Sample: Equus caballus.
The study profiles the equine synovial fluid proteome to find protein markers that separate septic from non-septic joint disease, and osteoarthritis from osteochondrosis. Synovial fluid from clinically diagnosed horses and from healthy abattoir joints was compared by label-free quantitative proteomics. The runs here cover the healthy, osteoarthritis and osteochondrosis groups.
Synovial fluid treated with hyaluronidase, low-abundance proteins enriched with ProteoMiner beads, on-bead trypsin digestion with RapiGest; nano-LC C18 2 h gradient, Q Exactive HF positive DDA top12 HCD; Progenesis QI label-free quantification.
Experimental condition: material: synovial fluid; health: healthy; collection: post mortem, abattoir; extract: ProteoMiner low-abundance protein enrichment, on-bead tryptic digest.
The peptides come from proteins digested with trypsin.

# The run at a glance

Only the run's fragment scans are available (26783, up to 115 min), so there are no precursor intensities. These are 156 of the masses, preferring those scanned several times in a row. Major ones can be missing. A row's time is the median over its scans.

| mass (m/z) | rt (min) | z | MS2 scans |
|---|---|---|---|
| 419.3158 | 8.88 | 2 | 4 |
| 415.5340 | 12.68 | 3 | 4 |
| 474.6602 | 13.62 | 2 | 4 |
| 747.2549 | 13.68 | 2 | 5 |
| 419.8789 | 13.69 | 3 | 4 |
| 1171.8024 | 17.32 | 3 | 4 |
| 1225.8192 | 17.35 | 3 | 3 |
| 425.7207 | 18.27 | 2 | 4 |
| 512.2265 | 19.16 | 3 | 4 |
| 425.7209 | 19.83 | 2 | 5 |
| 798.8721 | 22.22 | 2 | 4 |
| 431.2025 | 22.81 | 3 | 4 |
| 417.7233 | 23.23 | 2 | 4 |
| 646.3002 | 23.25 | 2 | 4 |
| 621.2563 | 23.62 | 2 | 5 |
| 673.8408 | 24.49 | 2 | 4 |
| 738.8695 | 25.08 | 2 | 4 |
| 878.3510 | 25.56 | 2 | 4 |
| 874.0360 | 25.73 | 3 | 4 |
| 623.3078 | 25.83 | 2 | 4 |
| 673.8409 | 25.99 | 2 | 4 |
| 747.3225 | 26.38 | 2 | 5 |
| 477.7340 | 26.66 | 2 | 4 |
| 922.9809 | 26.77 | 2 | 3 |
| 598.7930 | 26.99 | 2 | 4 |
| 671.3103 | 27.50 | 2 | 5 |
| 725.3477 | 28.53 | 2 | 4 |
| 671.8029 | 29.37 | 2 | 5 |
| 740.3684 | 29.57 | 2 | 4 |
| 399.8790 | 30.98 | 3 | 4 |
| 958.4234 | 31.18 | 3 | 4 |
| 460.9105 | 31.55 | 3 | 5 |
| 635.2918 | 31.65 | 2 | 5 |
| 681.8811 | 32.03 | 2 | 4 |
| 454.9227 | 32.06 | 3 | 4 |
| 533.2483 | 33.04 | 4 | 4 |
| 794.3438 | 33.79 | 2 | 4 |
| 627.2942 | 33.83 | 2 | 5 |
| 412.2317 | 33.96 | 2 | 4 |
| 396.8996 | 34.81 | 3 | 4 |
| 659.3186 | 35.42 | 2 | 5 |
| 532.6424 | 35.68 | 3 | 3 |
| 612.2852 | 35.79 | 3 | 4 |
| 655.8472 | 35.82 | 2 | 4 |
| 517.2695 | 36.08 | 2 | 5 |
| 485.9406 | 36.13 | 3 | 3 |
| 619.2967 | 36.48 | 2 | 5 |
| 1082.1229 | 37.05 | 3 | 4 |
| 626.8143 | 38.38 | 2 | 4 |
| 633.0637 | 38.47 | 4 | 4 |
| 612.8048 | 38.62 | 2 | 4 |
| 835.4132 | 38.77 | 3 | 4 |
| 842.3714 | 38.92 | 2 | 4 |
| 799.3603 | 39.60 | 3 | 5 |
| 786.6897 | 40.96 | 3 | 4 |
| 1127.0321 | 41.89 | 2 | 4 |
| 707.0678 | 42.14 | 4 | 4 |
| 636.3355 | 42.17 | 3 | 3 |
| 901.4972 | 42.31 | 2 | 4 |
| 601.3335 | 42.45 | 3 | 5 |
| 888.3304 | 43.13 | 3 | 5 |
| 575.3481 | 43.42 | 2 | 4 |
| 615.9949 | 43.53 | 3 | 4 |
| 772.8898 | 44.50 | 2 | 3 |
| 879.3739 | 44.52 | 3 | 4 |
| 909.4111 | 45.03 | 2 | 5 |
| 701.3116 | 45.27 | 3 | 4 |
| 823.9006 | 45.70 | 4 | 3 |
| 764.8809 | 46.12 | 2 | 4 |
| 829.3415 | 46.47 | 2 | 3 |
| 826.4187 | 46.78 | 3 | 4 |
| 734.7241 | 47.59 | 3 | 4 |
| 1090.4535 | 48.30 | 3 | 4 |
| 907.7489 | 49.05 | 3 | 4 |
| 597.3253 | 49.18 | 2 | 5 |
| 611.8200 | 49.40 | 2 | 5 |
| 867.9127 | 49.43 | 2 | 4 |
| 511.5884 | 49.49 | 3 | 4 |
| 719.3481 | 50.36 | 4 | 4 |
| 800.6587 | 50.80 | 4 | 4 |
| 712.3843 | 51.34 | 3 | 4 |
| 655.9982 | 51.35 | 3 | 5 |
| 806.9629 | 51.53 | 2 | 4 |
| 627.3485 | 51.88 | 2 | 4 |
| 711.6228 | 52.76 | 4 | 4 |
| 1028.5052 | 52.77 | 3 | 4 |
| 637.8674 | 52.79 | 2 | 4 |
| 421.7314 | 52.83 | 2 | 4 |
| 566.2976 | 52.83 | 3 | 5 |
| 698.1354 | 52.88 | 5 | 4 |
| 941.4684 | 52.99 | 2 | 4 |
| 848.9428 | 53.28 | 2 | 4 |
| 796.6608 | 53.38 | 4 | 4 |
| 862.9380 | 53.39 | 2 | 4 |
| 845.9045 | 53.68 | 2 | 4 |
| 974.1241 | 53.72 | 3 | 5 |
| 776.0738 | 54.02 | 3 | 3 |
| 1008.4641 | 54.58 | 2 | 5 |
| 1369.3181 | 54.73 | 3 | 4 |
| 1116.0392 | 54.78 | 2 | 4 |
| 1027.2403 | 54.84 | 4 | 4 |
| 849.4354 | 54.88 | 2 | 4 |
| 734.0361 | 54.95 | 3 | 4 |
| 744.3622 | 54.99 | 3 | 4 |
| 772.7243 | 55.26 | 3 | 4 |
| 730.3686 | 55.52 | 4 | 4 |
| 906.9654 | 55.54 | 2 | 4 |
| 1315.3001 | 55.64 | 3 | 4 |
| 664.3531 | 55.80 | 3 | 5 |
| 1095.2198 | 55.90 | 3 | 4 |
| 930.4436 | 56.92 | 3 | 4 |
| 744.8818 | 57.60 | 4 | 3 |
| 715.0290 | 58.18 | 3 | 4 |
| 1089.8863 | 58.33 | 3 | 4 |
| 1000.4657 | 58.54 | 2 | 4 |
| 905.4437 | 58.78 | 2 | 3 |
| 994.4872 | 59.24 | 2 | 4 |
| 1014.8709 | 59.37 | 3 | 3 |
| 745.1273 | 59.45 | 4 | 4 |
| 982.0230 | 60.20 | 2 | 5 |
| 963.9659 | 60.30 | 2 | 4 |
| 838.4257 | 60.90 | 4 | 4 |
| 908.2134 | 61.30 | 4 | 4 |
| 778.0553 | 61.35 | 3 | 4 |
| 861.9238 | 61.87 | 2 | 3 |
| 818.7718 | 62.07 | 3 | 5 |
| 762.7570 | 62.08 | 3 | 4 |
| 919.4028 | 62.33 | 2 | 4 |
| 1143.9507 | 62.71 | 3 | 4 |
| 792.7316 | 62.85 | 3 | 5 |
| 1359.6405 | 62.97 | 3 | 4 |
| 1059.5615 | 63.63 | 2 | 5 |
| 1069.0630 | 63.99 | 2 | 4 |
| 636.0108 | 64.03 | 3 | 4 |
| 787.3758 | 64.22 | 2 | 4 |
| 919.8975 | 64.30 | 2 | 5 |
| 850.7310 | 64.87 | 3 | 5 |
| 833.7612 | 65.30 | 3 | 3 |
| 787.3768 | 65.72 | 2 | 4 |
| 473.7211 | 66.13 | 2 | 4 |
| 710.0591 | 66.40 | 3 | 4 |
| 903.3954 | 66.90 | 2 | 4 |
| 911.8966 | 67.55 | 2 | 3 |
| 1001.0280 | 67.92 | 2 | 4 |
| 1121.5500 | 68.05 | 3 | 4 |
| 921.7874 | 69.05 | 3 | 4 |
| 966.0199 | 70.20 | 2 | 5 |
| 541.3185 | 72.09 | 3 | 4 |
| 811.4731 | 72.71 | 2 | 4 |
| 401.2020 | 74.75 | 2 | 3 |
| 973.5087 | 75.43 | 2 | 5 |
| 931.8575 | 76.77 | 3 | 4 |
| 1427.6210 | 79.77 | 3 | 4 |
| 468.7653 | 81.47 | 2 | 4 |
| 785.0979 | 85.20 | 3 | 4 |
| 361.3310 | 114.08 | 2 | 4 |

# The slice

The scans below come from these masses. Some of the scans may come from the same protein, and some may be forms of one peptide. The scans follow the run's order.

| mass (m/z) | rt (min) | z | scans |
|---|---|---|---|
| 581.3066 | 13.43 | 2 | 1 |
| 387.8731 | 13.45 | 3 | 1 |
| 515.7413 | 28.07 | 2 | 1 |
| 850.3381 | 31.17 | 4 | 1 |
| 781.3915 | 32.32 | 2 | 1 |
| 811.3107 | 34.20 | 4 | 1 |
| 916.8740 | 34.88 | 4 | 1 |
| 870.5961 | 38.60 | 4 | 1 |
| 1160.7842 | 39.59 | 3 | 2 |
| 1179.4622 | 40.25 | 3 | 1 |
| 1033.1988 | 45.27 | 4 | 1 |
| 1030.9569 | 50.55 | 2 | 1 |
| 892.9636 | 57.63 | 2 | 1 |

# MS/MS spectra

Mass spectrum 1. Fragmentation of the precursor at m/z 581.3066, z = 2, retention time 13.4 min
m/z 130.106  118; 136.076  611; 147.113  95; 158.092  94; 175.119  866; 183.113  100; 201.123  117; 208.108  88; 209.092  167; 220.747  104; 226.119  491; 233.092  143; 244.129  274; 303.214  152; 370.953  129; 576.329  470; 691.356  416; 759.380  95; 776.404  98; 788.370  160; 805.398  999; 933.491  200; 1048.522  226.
ID: IDKNDC[Carbamidomethyl]LKR
Estimated confidence: high, 99%
Fragment assignments: 175.12 [y1], 303.21 [y2], 576.33 [y4], 691.36 [y5], 805.40 [y6], 933.49 [y7], 1048.52 [y8], 158.09 [y1-NH3], 788.37 [y6-NH3], 201.12 [a2], 244.13 [internal-DK]

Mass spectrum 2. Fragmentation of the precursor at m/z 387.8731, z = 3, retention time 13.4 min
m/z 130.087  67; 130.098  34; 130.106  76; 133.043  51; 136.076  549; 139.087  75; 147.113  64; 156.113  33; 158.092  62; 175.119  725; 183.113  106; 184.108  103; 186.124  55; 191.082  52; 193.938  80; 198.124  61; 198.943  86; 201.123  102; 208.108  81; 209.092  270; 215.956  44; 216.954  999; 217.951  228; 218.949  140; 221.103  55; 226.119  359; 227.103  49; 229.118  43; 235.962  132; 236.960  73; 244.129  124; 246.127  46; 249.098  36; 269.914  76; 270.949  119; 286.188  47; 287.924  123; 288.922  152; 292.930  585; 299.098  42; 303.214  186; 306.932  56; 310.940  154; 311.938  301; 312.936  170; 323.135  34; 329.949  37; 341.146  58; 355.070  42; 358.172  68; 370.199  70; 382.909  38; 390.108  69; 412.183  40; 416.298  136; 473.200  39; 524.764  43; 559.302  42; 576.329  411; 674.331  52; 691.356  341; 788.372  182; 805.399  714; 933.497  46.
Same neutral mass as scan 1, in a different charge state and at about the same time. The peaks in common include that scan's y1, y2, y4, y5, y6 and y7.
ID: IDKNDC[Carbamidomethyl]LKR
Estimated confidence: high, 99%
Fragment assignments: 175.12 [y1], 303.21 [y2], 416.30 [y3], 576.33 [y4], 691.36 [y5], 805.40 [y6], 933.50 [y7], 524.76 [y8(2+)], 229.12 [b2], 158.09 [y1-NH3], 286.19 [y2-NH3], 559.30 [y4-NH3], 674.33 [y5-NH3], 788.37 [y6-NH3], 201.12 [a2], 358.17 [internal-DKN], 390.11 [internal-NDC[Carbamidomethyl]], 473.20 [internal-DKND], 133.04 [imm(C(cam))]

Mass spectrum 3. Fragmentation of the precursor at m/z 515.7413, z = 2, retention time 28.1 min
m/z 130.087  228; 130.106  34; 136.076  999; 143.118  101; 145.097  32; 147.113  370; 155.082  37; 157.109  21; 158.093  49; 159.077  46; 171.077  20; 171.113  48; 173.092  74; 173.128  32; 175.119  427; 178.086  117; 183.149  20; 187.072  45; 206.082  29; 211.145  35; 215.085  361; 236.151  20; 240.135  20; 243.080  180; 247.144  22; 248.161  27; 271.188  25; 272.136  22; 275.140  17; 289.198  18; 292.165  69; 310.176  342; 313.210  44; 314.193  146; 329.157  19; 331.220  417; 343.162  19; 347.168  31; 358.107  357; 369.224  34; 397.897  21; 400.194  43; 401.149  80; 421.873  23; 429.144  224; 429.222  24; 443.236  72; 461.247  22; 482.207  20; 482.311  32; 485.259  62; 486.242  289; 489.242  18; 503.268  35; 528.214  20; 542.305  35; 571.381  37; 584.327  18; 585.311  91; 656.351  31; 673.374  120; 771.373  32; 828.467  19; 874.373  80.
ID: C[Pyro-carbamidomethyl]VDAVGDRR
Estimated confidence: medium, 75%
Next best: something unlisted (very low, 25%)
Fragment assignments: 175.12 [y1], 331.22 [y2], 503.27 [y4], 673.37 [y6], 243.08 [b2], 358.11 [b3], 429.14 [b4], 528.21 [b5], 157.11 [y1-H2O], 158.09 [y1-NH3], 313.21 [y2-H2O], 314.19 [y2-NH3], 429.22 [y3-NH3], 485.26 [y4-H2O], 486.24 [y4-NH3], 584.33 [y5-H2O], 585.31 [y5-NH3], 656.35 [y6-NH3], 771.37 [y7-NH3], 215.09 [a2], 401.15 [a4], 143.12 [internal-AV-CO], 159.08 [internal-DA-CO], 171.11 [internal-AV], 187.07 [internal-DA], 272.14 [internal-DR], 329.16 [internal-GDR], 343.16 [internal-DAVG]

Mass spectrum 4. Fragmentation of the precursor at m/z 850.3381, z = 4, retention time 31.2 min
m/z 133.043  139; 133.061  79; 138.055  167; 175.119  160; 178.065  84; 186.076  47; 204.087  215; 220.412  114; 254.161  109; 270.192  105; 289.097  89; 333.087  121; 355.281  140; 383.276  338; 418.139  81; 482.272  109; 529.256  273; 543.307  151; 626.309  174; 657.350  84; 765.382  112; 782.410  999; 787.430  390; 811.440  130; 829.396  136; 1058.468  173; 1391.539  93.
ID: RLLC[Carbamidomethyl]NGDNDC[Carbamidomethyl]GDFSDEDDC[Carbamidomethyl]ENDPRPPC[Carbamidomethyl]R
Estimated confidence: fairly high, 90%
Fragment assignments: 175.12 [y1], 529.26 [y4], 782.41 [y6], 270.19 [b2], 383.28 [b3], 543.31 [b4], 657.35 [b5], 829.40 [b7], 1058.47 [b9], 765.38 [y6-NH3], 355.28 [a3], 254.16 [internal-PR], 333.09 [internal-DC[Carbamidomethyl]G], 133.04 [imm(C(cam))]

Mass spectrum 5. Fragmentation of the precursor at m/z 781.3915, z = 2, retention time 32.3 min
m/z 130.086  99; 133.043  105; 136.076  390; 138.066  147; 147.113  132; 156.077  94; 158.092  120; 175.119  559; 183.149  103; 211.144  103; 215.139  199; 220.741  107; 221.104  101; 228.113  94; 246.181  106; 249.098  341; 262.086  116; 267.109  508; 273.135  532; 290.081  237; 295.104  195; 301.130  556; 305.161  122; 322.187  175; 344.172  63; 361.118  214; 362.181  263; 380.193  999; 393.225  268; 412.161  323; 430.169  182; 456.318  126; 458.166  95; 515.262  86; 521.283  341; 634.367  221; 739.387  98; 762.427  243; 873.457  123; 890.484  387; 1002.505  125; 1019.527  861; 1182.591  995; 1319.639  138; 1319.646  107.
ID: IEHYEQQIQAFR
Estimated confidence: high, 99%
Fragment assignments: 175.12 [y1], 322.19 [y2], 393.23 [y3], 521.28 [y4], 634.37 [y5], 762.43 [y6], 890.48 [y7], 1019.53 [y8], 1182.59 [y9], 1319.65 [y10], 380.19 [b3], 158.09 [y1-NH3], 305.16 [y2-NH3], 873.46 [y7-NH3], 1002.51 [y8-NH3], 362.18 [b3-H2O], 215.14 [a2], 249.10 [internal-EH-H2O], 267.11 [internal-EH], 273.14 [internal-HY-CO], 301.13 [internal-HY], 412.16 [internal-EHY-H2O], 430.17 [internal-EHY], 136.08 [imm(Y)]

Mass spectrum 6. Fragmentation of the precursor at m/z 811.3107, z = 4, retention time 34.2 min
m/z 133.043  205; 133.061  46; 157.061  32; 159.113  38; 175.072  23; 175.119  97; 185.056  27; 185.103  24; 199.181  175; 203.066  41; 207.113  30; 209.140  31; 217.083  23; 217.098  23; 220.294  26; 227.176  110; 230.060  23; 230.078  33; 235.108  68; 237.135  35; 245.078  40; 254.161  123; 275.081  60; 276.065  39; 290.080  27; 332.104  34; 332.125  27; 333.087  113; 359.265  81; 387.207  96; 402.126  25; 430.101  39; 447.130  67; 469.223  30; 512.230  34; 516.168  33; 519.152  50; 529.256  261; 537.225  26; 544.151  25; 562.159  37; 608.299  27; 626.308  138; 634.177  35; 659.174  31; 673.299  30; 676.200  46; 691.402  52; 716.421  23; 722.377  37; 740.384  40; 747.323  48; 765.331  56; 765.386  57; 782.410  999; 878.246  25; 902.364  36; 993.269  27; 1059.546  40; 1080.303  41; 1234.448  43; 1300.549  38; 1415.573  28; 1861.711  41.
Against scan 4, this peptide measures about 156.11 Da lighter. The peaks in common include scan 4's y1, y4 and y6. Moved by the same mass: scan 4's b4 to 387.21 (b3 here), b7 to 673.30 (b6 here), b9 to 902.36 (b8 here).
ID: LLC[Carbamidomethyl]NGDNDC[Carbamidomethyl]GDFSDEDDC[Carbamidomethyl]ENDPRPPC[Carbamidomethyl]R
Estimated confidence: fairly high, 90%
Fragment assignments: 175.12 [y1], 529.26 [y4], 782.41 [y6], 1300.55 [y10], 1415.57 [y11], 1861.71 [y15], 227.18 [b2], 387.21 [b3], 673.30 [b6], 902.36 [b8], 1234.45 [b11], 512.23 [y4-NH3], 765.39 [y6-NH3], 199.18 [a2], 175.07 [internal-SD-CO], 185.06 [internal-SD-H2O], 203.07 [internal-SD], 207.11 [internal-FS-CO], 217.08 [internal-DE-CO], 217.10 [internal-FS-H2O], 230.08 [internal-DN], 235.11 [internal-FS], 245.08 [internal-DE], 254.16 [internal-PR], 275.08 [internal-C[Carbamidomethyl]N], 276.07 [internal-DC[Carbamidomethyl]], 290.08 [internal-C[Carbamidomethyl]E], 332.10 [internal-C[Carbamidomethyl]NG], 333.09 [internal-DC[Carbamidomethyl]G], 402.13 [internal-GDND], 447.13 [internal-C[Carbamidomethyl]NGD], 519.15 [internal-DC[Carbamidomethyl]EN], 608.30 [internal-PRPPC[Carbamidomethyl]], 133.04 [imm(C(cam))]

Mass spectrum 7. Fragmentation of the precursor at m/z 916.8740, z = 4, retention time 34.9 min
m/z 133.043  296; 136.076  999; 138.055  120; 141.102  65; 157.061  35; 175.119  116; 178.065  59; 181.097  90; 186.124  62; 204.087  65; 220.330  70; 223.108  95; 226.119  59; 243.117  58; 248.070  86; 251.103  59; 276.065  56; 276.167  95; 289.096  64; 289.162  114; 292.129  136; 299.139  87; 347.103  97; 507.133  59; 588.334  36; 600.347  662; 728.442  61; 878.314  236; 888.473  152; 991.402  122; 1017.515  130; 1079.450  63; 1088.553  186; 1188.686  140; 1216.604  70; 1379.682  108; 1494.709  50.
ID: [Carbamidomethyl]-KC[Carbamidomethyl]QC[Carbamidomethyl]DELC[Carbamidomethyl]SYYQSC[Carbamidomethyl]C[Carbamidomethyl]ADYQAEC[Carbamidomethyl]KPQVTR
Estimated confidence: very low, 35%
Next best: something unlisted (medium, 65%)
Fragment assignments: 175.12 [y1], 276.17 [y2], 600.35 [y5], 728.44 [y6], 888.47 [y7], 1017.52 [y8], 1088.55 [y9], 1216.60 [y10], 1379.68 [y11], 1494.71 [y12], 186.12 [b1], 878.31 [b6], 991.40 [b7], 223.11 [internal-SY-CO], 226.12 [internal-PQ], 248.07 [internal-C[Carbamidomethyl]S], 251.10 [internal-SY], 276.07 [internal-C[Carbamidomethyl]D], 289.10 [internal-C[Carbamidomethyl]Q], 292.13 [internal-YQ], 347.10 [internal-C[Carbamidomethyl]AD], 507.13 [internal-C[Carbamidomethyl]C[Carbamidomethyl]AD], 133.04 [imm(C(cam))], 136.08 [imm(Y)]

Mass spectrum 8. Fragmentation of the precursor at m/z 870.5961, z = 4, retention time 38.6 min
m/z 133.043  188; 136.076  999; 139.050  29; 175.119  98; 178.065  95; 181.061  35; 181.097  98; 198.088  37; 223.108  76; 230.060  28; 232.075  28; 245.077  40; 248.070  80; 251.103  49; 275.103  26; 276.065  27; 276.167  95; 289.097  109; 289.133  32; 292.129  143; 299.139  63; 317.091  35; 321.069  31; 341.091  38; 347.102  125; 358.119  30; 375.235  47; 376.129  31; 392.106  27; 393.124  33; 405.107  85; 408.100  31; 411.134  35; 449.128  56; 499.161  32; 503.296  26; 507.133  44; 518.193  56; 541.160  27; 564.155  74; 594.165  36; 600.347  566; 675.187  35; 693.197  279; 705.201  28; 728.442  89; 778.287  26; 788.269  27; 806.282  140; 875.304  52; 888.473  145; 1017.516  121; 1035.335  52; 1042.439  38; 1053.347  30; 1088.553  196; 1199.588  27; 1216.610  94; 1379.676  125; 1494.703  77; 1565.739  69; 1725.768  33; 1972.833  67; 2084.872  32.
ID: C[Carbamidomethyl]QC[Carbamidomethyl]DELC[Carbamidomethyl]SYYQSC[Carbamidomethyl]C[Carbamidomethyl]ADYQAEC[Carbamidomethyl]KPQVTR
Estimated confidence: high, 99%
Fragment assignments: 175.12 [y1], 276.17 [y2], 375.24 [y3], 503.30 [y4], 600.35 [y5], 728.44 [y6], 888.47 [y7], 1017.52 [y8], 1088.55 [y9], 1216.61 [y10], 1379.68 [y11], 1494.70 [y12], 1565.74 [y13], 1725.77 [y14], 1972.83 [y16], 289.10 [b2], 449.13 [b3], 564.16 [b4], 693.20 [b5], 806.28 [b6], 1053.35 [b8], 1199.59 [y10-NH3], 1042.44 [y17-NH3(2+)], 675.19 [b5-H2O], 788.27 [b6-H2O], 1035.34 [b8-H2O], 133.04 [a1], 778.29 [a6], 223.11 [internal-SY-CO], 230.06 [internal-C[Carbamidomethyl]S-H2O], 232.08 [internal-C[Carbamidomethyl]A], 245.08 [internal-DE], 248.07 [internal-C[Carbamidomethyl]S], 251.10 [internal-SY], 276.07 [internal-C[Carbamidomethyl]D], 289.13 [internal-C[Carbamidomethyl]K], 292.13 [internal-YQ], 321.07 [internal-C[Carbamidomethyl]C[Carbamidomethyl]], 347.10 [internal-C[Carbamidomethyl]AD], 358.12 [internal-QSC[Carbamidomethyl]-H2O], 376.13 [internal-QSC[Carbamidomethyl]], 392.11 [internal-C[Carbamidomethyl]C[Carbamidomethyl]A], 393.12 [internal-C[Carbamidomethyl]SY-H2O], 405.11 [internal-C[Carbamidomethyl]DE], 408.10 [internal-SC[Carbamidomethyl]C[Carbamidomethyl]], 411.13 [internal-C[Carbamidomethyl]SY], 507.13 [internal-C[Carbamidomethyl]C[Carbamidomethyl]AD], 518.19 [internal-C[Carbamidomethyl]DEL], 136.08 [imm(Y)]

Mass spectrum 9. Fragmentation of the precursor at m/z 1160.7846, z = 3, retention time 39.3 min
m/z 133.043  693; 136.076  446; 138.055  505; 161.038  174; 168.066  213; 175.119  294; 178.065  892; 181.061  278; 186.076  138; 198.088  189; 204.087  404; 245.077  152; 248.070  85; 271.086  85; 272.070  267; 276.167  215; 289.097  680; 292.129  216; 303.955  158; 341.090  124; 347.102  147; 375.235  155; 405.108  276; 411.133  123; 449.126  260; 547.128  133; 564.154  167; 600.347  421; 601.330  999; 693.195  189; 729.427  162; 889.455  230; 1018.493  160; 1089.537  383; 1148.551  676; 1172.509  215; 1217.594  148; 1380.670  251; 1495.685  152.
Relative to scan 8, the neutral mass is about 0.98 Da heavier. Shared peaks include scan 8's b2, b3, b4, b5, y1, y2 and y3. Shifted by that mass: that scan's y5 to 601.33, y6 to 729.43, y7 to 889.46, y8 to 1018.49, y9 to 1089.54.
ID: C[Carbamidomethyl]QC[Carbamidomethyl]DELC[Carbamidomethyl]SYYQSC[Carbamidomethyl]C[Carbamidomethyl]ADYQAEC[Carbamidomethyl]KPQ[Deamidated]VTR
Estimated confidence: fairly high, 90%
Fragment assignments: 175.12 [y1], 276.17 [y2], 375.24 [y3], 601.33 [y5], 729.43 [y6], 889.46 [y7], 1018.49 [y8], 1089.54 [y9], 1217.59 [y10], 1380.67 [y11], 1495.69 [y12], 289.10 [b2], 449.13 [b3], 564.15 [b4], 693.20 [b5], 271.09 [b2-H2O], 272.07 [b2-NH3], 547.13 [b4-NH3], 133.04 [a1], 245.08 [internal-DE], 248.07 [internal-C[Carbamidomethyl]S], 292.13 [internal-YQ], 347.10 [internal-C[Carbamidomethyl]AD], 405.11 [internal-C[Carbamidomethyl]DE], 411.13 [internal-C[Carbamidomethyl]SY], 136.08 [imm(Y)]

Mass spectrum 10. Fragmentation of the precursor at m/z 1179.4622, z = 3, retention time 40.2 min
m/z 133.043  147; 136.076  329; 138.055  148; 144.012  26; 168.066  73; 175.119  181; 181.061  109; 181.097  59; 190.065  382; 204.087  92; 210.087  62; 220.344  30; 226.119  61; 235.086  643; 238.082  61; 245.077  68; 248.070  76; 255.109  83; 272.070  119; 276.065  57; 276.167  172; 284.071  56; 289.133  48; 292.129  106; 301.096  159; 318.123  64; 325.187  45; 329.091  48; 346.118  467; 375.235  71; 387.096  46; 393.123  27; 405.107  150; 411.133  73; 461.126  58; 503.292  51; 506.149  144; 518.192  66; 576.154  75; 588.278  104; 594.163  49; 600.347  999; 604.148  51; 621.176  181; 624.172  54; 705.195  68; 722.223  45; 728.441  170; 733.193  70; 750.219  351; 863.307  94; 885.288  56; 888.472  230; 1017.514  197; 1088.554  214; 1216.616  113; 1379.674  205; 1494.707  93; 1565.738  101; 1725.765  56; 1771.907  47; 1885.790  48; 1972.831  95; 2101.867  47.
Against scan 8, this peptide measures about 57.01 Da heavier. Recurring here: scan 8's y8, y9, y10, y11, y12, y13, y14 and y16. Shifted by that mass: scan 8's b3 to 506.15, b4 to 621.18, b5 to 750.22, b6 to 863.31.
ID: [Carbamidomethyl]-C[Carbamidomethyl]QC[Carbamidomethyl]DELC[Carbamidomethyl]SYYQSC[Carbamidomethyl]C[Carbamidomethyl]ADYQAEC[Carbamidomethyl]KPQVTR
Estimated confidence: medium, 75%
Next best: something unlisted (very low, 25%)
Fragment assignments: 175.12 [y1], 276.17 [y2], 375.24 [y3], 503.29 [y4], 600.35 [y5], 728.44 [y6], 888.47 [y7], 1017.51 [y8], 1088.55 [y9], 1216.62 [y10], 1379.67 [y11], 1494.71 [y12], 1565.74 [y13], 1725.77 [y14], 1885.79 [y15], 1972.83 [y16], 346.12 [b2], 506.15 [b3], 621.18 [b4], 750.22 [b5], 863.31 [b6], 329.09 [b2-NH3], 604.15 [b4-NH3], 733.19 [b5-NH3], 190.07 [a1], 318.12 [a2], 722.22 [a5], 226.12 [internal-PQ], 245.08 [internal-DE], 248.07 [internal-C[Carbamidomethyl]S], 276.07 [internal-C[Carbamidomethyl]D], 289.13 [internal-C[Carbamidomethyl]K], 292.13 [internal-YQ], 325.19 [internal-PQV], 387.10 [internal-C[Carbamidomethyl]DE-H2O], 393.12 [internal-C[Carbamidomethyl]SY-H2O], 405.11 [internal-C[Carbamidomethyl]DE], 411.13 [internal-C[Carbamidomethyl]SY], 518.19 [internal-C[Carbamidomethyl]DEL], 133.04 [imm(C(cam))], 136.08 [imm(Y)]

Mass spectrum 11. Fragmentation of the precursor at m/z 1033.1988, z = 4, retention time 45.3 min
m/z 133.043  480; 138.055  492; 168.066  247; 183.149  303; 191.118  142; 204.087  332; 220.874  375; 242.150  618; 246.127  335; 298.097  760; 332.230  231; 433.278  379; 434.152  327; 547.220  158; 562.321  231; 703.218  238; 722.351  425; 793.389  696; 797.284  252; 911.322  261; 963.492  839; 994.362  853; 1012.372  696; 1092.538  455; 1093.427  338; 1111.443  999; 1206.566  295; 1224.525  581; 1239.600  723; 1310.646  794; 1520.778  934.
ID: KC[Carbamidomethyl]HPC[Carbamidomethyl]QN[Deamidated]GGTVIQM[Oxidation]DGQC[Carbamidomethyl]LC[Carbamidomethyl]SC[Carbamidomethyl]PIAFEGIAC[Carbamidomethyl]ETGKK as its M+1 isotope
Estimated confidence: medium, 75%
Next best: something unlisted (very low, 25%)
Fragment assignments: 332.23 [y3], 433.28 [y4], 562.32 [y5], 722.35 [y6], 793.39 [y7], 963.49 [y9], 1092.54 [y10], 1239.60 [y11], 1310.65 [y12], 1520.78 [y14], 242.15 [internal-GIA], 434.15 [internal-C[Carbamidomethyl]LC[Carbamidomethyl]], 133.04 [imm(C(cam))]

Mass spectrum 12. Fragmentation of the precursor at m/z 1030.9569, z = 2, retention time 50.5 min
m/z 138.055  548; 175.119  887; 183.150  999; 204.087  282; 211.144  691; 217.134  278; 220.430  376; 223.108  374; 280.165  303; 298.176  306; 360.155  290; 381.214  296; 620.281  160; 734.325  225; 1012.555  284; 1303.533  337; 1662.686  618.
ID: PLSTPFDNEYYNGLC[Carbamidomethyl]DR
Estimated confidence: fairly high, 90%
Fragment assignments: 175.12 [y1], 620.28 [y5], 734.33 [y6], 1303.53 [y10], 1662.69 [y13], 211.14 [b2], 298.18 [b3], 280.17 [b3-H2O], 381.21 [b4-H2O], 183.15 [a2], 360.16 [internal-PFD]

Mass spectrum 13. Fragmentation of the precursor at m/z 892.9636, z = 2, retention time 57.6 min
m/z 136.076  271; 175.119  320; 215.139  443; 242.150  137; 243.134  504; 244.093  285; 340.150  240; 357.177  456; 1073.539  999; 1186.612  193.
ID: ELLQDLPSENWATLR
Estimated confidence: fairly high, 90%
Fragment assignments: 175.12 [y1], 1073.54 [y9], 1186.61 [y10], 243.13 [b2], 215.14 [a2], 242.15 [internal-LQ], 244.09 [internal-QD], 357.18 [internal-LQD]

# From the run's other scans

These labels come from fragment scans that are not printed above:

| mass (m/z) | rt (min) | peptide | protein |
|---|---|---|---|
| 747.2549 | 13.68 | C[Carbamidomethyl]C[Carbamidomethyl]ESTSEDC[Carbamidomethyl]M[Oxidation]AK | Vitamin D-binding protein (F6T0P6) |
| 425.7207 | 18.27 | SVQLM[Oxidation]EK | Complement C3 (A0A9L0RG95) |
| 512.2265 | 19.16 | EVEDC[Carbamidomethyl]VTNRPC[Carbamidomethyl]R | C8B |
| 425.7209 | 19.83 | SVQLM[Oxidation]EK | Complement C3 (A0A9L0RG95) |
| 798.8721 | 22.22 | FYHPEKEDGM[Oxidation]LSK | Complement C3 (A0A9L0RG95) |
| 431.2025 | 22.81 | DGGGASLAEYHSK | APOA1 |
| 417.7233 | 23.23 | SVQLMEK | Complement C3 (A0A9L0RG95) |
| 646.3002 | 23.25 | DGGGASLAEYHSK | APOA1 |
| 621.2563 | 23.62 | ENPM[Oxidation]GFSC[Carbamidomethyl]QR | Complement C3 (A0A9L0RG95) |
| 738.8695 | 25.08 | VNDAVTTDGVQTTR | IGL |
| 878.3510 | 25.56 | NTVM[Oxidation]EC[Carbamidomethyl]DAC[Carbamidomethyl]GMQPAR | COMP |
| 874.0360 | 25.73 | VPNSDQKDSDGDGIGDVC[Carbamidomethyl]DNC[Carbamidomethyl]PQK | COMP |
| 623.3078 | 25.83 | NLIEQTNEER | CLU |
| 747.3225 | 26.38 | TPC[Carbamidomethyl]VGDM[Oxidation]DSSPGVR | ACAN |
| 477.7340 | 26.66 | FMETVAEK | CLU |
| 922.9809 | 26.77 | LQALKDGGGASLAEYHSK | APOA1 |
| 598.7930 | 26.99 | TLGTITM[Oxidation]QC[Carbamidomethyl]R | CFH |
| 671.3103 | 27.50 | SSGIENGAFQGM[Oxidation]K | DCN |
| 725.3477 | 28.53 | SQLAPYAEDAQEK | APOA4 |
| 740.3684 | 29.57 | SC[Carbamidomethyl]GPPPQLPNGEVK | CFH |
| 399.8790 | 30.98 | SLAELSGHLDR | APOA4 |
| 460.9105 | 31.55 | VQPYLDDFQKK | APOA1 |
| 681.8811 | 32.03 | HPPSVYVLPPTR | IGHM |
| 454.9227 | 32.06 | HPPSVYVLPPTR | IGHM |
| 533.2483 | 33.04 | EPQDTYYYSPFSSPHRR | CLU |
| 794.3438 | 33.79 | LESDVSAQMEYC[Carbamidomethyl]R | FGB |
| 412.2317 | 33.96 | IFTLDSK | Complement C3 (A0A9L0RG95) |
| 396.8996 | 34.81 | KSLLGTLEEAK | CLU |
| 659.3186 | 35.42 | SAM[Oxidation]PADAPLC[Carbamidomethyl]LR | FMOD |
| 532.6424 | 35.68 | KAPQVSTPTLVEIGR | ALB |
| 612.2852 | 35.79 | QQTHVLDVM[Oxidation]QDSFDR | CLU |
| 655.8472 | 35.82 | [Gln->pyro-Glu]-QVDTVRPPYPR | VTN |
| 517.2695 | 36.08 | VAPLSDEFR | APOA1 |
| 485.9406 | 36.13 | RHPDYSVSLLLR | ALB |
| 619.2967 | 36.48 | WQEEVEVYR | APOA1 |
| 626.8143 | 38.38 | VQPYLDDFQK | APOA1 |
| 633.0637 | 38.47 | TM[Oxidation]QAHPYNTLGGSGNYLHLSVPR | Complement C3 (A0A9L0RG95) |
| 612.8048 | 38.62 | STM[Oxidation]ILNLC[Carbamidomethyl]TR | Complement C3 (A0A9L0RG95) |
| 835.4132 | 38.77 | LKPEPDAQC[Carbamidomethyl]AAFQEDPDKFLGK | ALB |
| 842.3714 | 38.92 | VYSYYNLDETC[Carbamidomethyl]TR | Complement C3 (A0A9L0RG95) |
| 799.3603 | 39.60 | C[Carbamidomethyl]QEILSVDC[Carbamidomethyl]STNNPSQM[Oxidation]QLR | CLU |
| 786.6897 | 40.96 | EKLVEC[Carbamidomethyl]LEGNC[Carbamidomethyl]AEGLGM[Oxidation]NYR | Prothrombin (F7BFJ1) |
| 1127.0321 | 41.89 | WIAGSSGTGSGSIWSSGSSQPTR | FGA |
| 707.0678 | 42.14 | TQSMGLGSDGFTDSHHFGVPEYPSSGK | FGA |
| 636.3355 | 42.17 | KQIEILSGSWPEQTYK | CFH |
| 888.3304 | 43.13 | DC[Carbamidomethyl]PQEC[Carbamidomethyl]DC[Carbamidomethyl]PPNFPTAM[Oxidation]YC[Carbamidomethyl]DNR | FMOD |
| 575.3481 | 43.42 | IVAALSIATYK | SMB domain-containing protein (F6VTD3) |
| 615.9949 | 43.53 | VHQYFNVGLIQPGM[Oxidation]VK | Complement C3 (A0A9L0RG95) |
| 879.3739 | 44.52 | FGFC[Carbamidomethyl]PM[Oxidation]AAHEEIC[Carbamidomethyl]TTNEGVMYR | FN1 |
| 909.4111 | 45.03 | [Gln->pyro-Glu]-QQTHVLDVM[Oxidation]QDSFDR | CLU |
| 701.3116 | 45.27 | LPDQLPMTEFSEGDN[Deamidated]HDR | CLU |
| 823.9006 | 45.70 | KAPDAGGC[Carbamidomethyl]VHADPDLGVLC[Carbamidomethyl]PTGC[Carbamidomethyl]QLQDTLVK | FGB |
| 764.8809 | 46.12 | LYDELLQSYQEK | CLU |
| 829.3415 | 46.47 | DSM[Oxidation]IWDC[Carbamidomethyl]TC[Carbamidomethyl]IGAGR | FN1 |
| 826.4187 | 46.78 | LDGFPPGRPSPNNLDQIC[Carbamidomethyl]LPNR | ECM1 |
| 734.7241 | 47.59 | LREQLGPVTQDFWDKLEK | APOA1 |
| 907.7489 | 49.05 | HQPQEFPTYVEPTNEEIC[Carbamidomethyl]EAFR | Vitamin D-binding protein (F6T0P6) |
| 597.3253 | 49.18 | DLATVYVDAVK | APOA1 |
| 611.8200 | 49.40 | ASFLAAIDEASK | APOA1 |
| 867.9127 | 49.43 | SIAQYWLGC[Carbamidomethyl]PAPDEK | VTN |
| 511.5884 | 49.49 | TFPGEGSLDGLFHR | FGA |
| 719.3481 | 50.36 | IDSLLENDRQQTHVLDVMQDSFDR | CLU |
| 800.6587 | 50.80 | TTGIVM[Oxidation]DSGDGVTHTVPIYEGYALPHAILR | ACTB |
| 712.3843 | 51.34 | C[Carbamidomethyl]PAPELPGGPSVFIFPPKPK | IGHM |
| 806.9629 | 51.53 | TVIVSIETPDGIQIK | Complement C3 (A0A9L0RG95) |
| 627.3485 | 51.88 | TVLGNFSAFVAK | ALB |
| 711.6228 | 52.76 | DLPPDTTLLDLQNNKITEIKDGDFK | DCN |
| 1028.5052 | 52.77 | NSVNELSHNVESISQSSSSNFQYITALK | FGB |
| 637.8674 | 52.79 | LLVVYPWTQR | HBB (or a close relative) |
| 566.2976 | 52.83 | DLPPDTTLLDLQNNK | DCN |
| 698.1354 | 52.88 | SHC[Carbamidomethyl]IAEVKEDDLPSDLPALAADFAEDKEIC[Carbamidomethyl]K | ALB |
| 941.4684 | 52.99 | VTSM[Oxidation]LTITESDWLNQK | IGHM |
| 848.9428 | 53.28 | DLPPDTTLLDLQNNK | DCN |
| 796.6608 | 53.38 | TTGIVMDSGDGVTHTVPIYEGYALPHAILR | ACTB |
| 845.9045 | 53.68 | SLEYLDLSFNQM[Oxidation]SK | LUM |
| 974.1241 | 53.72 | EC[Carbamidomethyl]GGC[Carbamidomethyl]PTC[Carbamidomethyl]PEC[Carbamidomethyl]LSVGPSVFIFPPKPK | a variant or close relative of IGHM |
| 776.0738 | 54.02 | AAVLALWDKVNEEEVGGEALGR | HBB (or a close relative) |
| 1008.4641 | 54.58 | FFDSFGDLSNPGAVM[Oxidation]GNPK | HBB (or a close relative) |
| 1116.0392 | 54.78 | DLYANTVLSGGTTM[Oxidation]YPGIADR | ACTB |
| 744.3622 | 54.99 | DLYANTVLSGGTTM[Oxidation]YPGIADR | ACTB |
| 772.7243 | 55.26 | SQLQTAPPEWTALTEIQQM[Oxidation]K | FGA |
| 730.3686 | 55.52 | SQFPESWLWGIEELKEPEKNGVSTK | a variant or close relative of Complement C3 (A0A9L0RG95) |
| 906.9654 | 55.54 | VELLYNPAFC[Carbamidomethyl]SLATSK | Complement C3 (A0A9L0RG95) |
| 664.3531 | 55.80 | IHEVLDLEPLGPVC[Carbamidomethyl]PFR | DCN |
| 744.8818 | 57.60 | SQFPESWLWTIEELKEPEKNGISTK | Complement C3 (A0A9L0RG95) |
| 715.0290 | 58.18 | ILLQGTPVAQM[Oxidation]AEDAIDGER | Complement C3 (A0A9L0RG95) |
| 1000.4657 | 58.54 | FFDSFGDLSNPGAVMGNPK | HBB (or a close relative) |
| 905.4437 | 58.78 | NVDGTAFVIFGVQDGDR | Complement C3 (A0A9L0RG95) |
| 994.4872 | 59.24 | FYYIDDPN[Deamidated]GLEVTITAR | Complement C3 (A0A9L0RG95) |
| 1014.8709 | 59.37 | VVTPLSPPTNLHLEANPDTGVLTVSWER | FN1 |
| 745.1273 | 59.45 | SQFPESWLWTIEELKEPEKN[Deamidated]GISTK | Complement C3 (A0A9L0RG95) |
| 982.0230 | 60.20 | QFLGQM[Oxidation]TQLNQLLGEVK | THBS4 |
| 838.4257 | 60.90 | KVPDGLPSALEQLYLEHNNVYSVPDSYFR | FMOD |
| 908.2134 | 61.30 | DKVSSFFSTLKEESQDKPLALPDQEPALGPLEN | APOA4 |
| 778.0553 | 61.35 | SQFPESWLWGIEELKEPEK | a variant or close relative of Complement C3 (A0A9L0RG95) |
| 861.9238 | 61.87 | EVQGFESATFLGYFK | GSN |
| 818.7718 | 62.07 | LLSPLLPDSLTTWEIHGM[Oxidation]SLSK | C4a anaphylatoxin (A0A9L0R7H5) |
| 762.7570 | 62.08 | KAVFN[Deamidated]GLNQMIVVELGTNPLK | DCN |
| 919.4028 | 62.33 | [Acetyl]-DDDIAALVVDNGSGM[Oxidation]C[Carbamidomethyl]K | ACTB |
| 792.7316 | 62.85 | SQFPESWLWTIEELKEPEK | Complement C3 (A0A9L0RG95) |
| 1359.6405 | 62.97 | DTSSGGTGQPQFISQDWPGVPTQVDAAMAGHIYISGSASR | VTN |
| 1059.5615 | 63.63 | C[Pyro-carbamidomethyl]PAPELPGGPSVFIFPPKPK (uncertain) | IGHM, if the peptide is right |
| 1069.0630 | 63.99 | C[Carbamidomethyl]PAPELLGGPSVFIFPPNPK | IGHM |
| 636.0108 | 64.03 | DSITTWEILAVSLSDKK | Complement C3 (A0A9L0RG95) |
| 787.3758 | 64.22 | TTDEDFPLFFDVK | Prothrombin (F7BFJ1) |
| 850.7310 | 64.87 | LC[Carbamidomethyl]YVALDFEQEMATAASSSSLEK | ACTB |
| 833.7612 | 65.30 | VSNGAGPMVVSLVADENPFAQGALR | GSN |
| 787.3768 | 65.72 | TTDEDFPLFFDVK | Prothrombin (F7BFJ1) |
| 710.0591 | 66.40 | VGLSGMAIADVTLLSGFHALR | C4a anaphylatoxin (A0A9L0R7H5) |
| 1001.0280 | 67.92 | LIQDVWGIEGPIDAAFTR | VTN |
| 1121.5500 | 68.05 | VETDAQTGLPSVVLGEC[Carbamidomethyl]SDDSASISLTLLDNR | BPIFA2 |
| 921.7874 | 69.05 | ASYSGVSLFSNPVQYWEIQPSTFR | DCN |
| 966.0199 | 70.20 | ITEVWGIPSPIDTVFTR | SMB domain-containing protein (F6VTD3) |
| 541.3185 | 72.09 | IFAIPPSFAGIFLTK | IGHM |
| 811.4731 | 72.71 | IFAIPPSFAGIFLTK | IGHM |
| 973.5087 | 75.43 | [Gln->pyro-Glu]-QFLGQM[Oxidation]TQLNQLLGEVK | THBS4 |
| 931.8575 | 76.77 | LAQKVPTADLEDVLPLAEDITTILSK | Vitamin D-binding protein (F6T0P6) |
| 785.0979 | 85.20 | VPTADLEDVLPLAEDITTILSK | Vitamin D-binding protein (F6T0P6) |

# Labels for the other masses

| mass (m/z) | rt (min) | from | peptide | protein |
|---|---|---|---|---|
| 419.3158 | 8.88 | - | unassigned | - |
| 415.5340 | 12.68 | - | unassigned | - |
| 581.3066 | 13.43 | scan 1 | IDKNDC[Carbamidomethyl]LKR | C9 |
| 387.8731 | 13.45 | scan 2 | IDKNDC[Carbamidomethyl]LKR | C9 |
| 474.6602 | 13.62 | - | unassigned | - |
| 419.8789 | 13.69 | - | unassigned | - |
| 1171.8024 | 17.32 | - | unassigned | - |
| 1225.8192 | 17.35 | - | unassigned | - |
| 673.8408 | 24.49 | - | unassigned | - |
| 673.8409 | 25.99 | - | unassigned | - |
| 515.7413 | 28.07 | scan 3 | C[Pyro-carbamidomethyl]VDAVGDRR (uncertain) | C9, if the peptide is right |
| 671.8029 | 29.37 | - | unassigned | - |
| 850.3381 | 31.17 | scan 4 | RLLC[Carbamidomethyl]NGDNDC[Carbamidomethyl]GDFSDEDDC[Carbamidomethyl]ENDPRPPC[Carbamidomethyl]R | C9 |
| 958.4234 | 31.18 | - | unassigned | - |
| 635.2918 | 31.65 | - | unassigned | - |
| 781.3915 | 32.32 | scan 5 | IEHYEQQIQAFR | C9 |
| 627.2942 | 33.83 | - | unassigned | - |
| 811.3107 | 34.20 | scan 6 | LLC[Carbamidomethyl]NGDNDC[Carbamidomethyl]GDFSDEDDC[Carbamidomethyl]ENDPRPPC[Carbamidomethyl]R | C9 |
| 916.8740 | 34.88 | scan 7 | [Carbamidomethyl]-KC[Carbamidomethyl]QC[Carbamidomethyl]DELC[Carbamidomethyl]SYYQSC[Carbamidomethyl]C[Carbamidomethyl]ADYQAEC[Carbamidomethyl]KPQVTR (only a guess) | VTN, if the peptide is right |
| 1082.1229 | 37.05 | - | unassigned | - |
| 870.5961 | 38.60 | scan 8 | C[Carbamidomethyl]QC[Carbamidomethyl]DELC[Carbamidomethyl]SYYQSC[Carbamidomethyl]C[Carbamidomethyl]ADYQAEC[Carbamidomethyl]KPQVTR | VTN |
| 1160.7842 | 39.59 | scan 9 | C[Carbamidomethyl]QC[Carbamidomethyl]DELC[Carbamidomethyl]SYYQSC[Carbamidomethyl]C[Carbamidomethyl]ADYQAEC[Carbamidomethyl]KPQ[Deamidated]VTR | VTN |
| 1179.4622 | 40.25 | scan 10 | [Carbamidomethyl]-C[Carbamidomethyl]QC[Carbamidomethyl]DELC[Carbamidomethyl]SYYQSC[Carbamidomethyl]C[Carbamidomethyl]ADYQAEC[Carbamidomethyl]KPQVTR (uncertain) | VTN, if the peptide is right |
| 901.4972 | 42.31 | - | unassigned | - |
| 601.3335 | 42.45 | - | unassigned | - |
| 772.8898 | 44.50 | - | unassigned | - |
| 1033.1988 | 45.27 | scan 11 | KC[Carbamidomethyl]HPC[Carbamidomethyl]QN[Deamidated]GGTVIQM[Oxidation]DGQC[Carbamidomethyl]LC[Carbamidomethyl]SC[Carbamidomethyl]PIAFEGIAC[Carbamidomethyl]ETGKK as its M+1 isotope (uncertain) | a variant or close relative of C9, if the peptide is right |
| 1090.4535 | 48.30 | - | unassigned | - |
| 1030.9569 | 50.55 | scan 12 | PLSTPFDNEYYNGLC[Carbamidomethyl]DR | C9 |
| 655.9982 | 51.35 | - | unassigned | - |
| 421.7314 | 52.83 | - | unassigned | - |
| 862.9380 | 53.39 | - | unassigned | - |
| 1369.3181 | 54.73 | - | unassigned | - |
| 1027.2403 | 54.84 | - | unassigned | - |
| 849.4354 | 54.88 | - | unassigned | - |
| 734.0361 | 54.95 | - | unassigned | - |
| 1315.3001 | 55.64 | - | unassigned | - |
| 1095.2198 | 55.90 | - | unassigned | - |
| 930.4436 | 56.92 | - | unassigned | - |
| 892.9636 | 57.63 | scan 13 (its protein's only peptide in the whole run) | ELLQDLPSENWATLR | ARHGAP45 (rests on one peptide) |
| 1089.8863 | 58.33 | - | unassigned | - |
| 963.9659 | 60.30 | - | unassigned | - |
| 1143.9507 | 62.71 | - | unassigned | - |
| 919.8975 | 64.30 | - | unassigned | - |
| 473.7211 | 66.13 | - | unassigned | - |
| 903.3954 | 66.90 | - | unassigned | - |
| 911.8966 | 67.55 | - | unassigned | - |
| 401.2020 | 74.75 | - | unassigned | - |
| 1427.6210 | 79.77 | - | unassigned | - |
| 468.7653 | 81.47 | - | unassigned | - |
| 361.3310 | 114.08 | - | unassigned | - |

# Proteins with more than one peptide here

- Scans 1, 2, 4, 5, 6 and 12: 5 peptides of Complement component C9 (C9, P48770). These scans cover residues 116-143, 167-183, 214-225 and 399-407 of its 547 residues. Scans 3 and 11 may belong here too.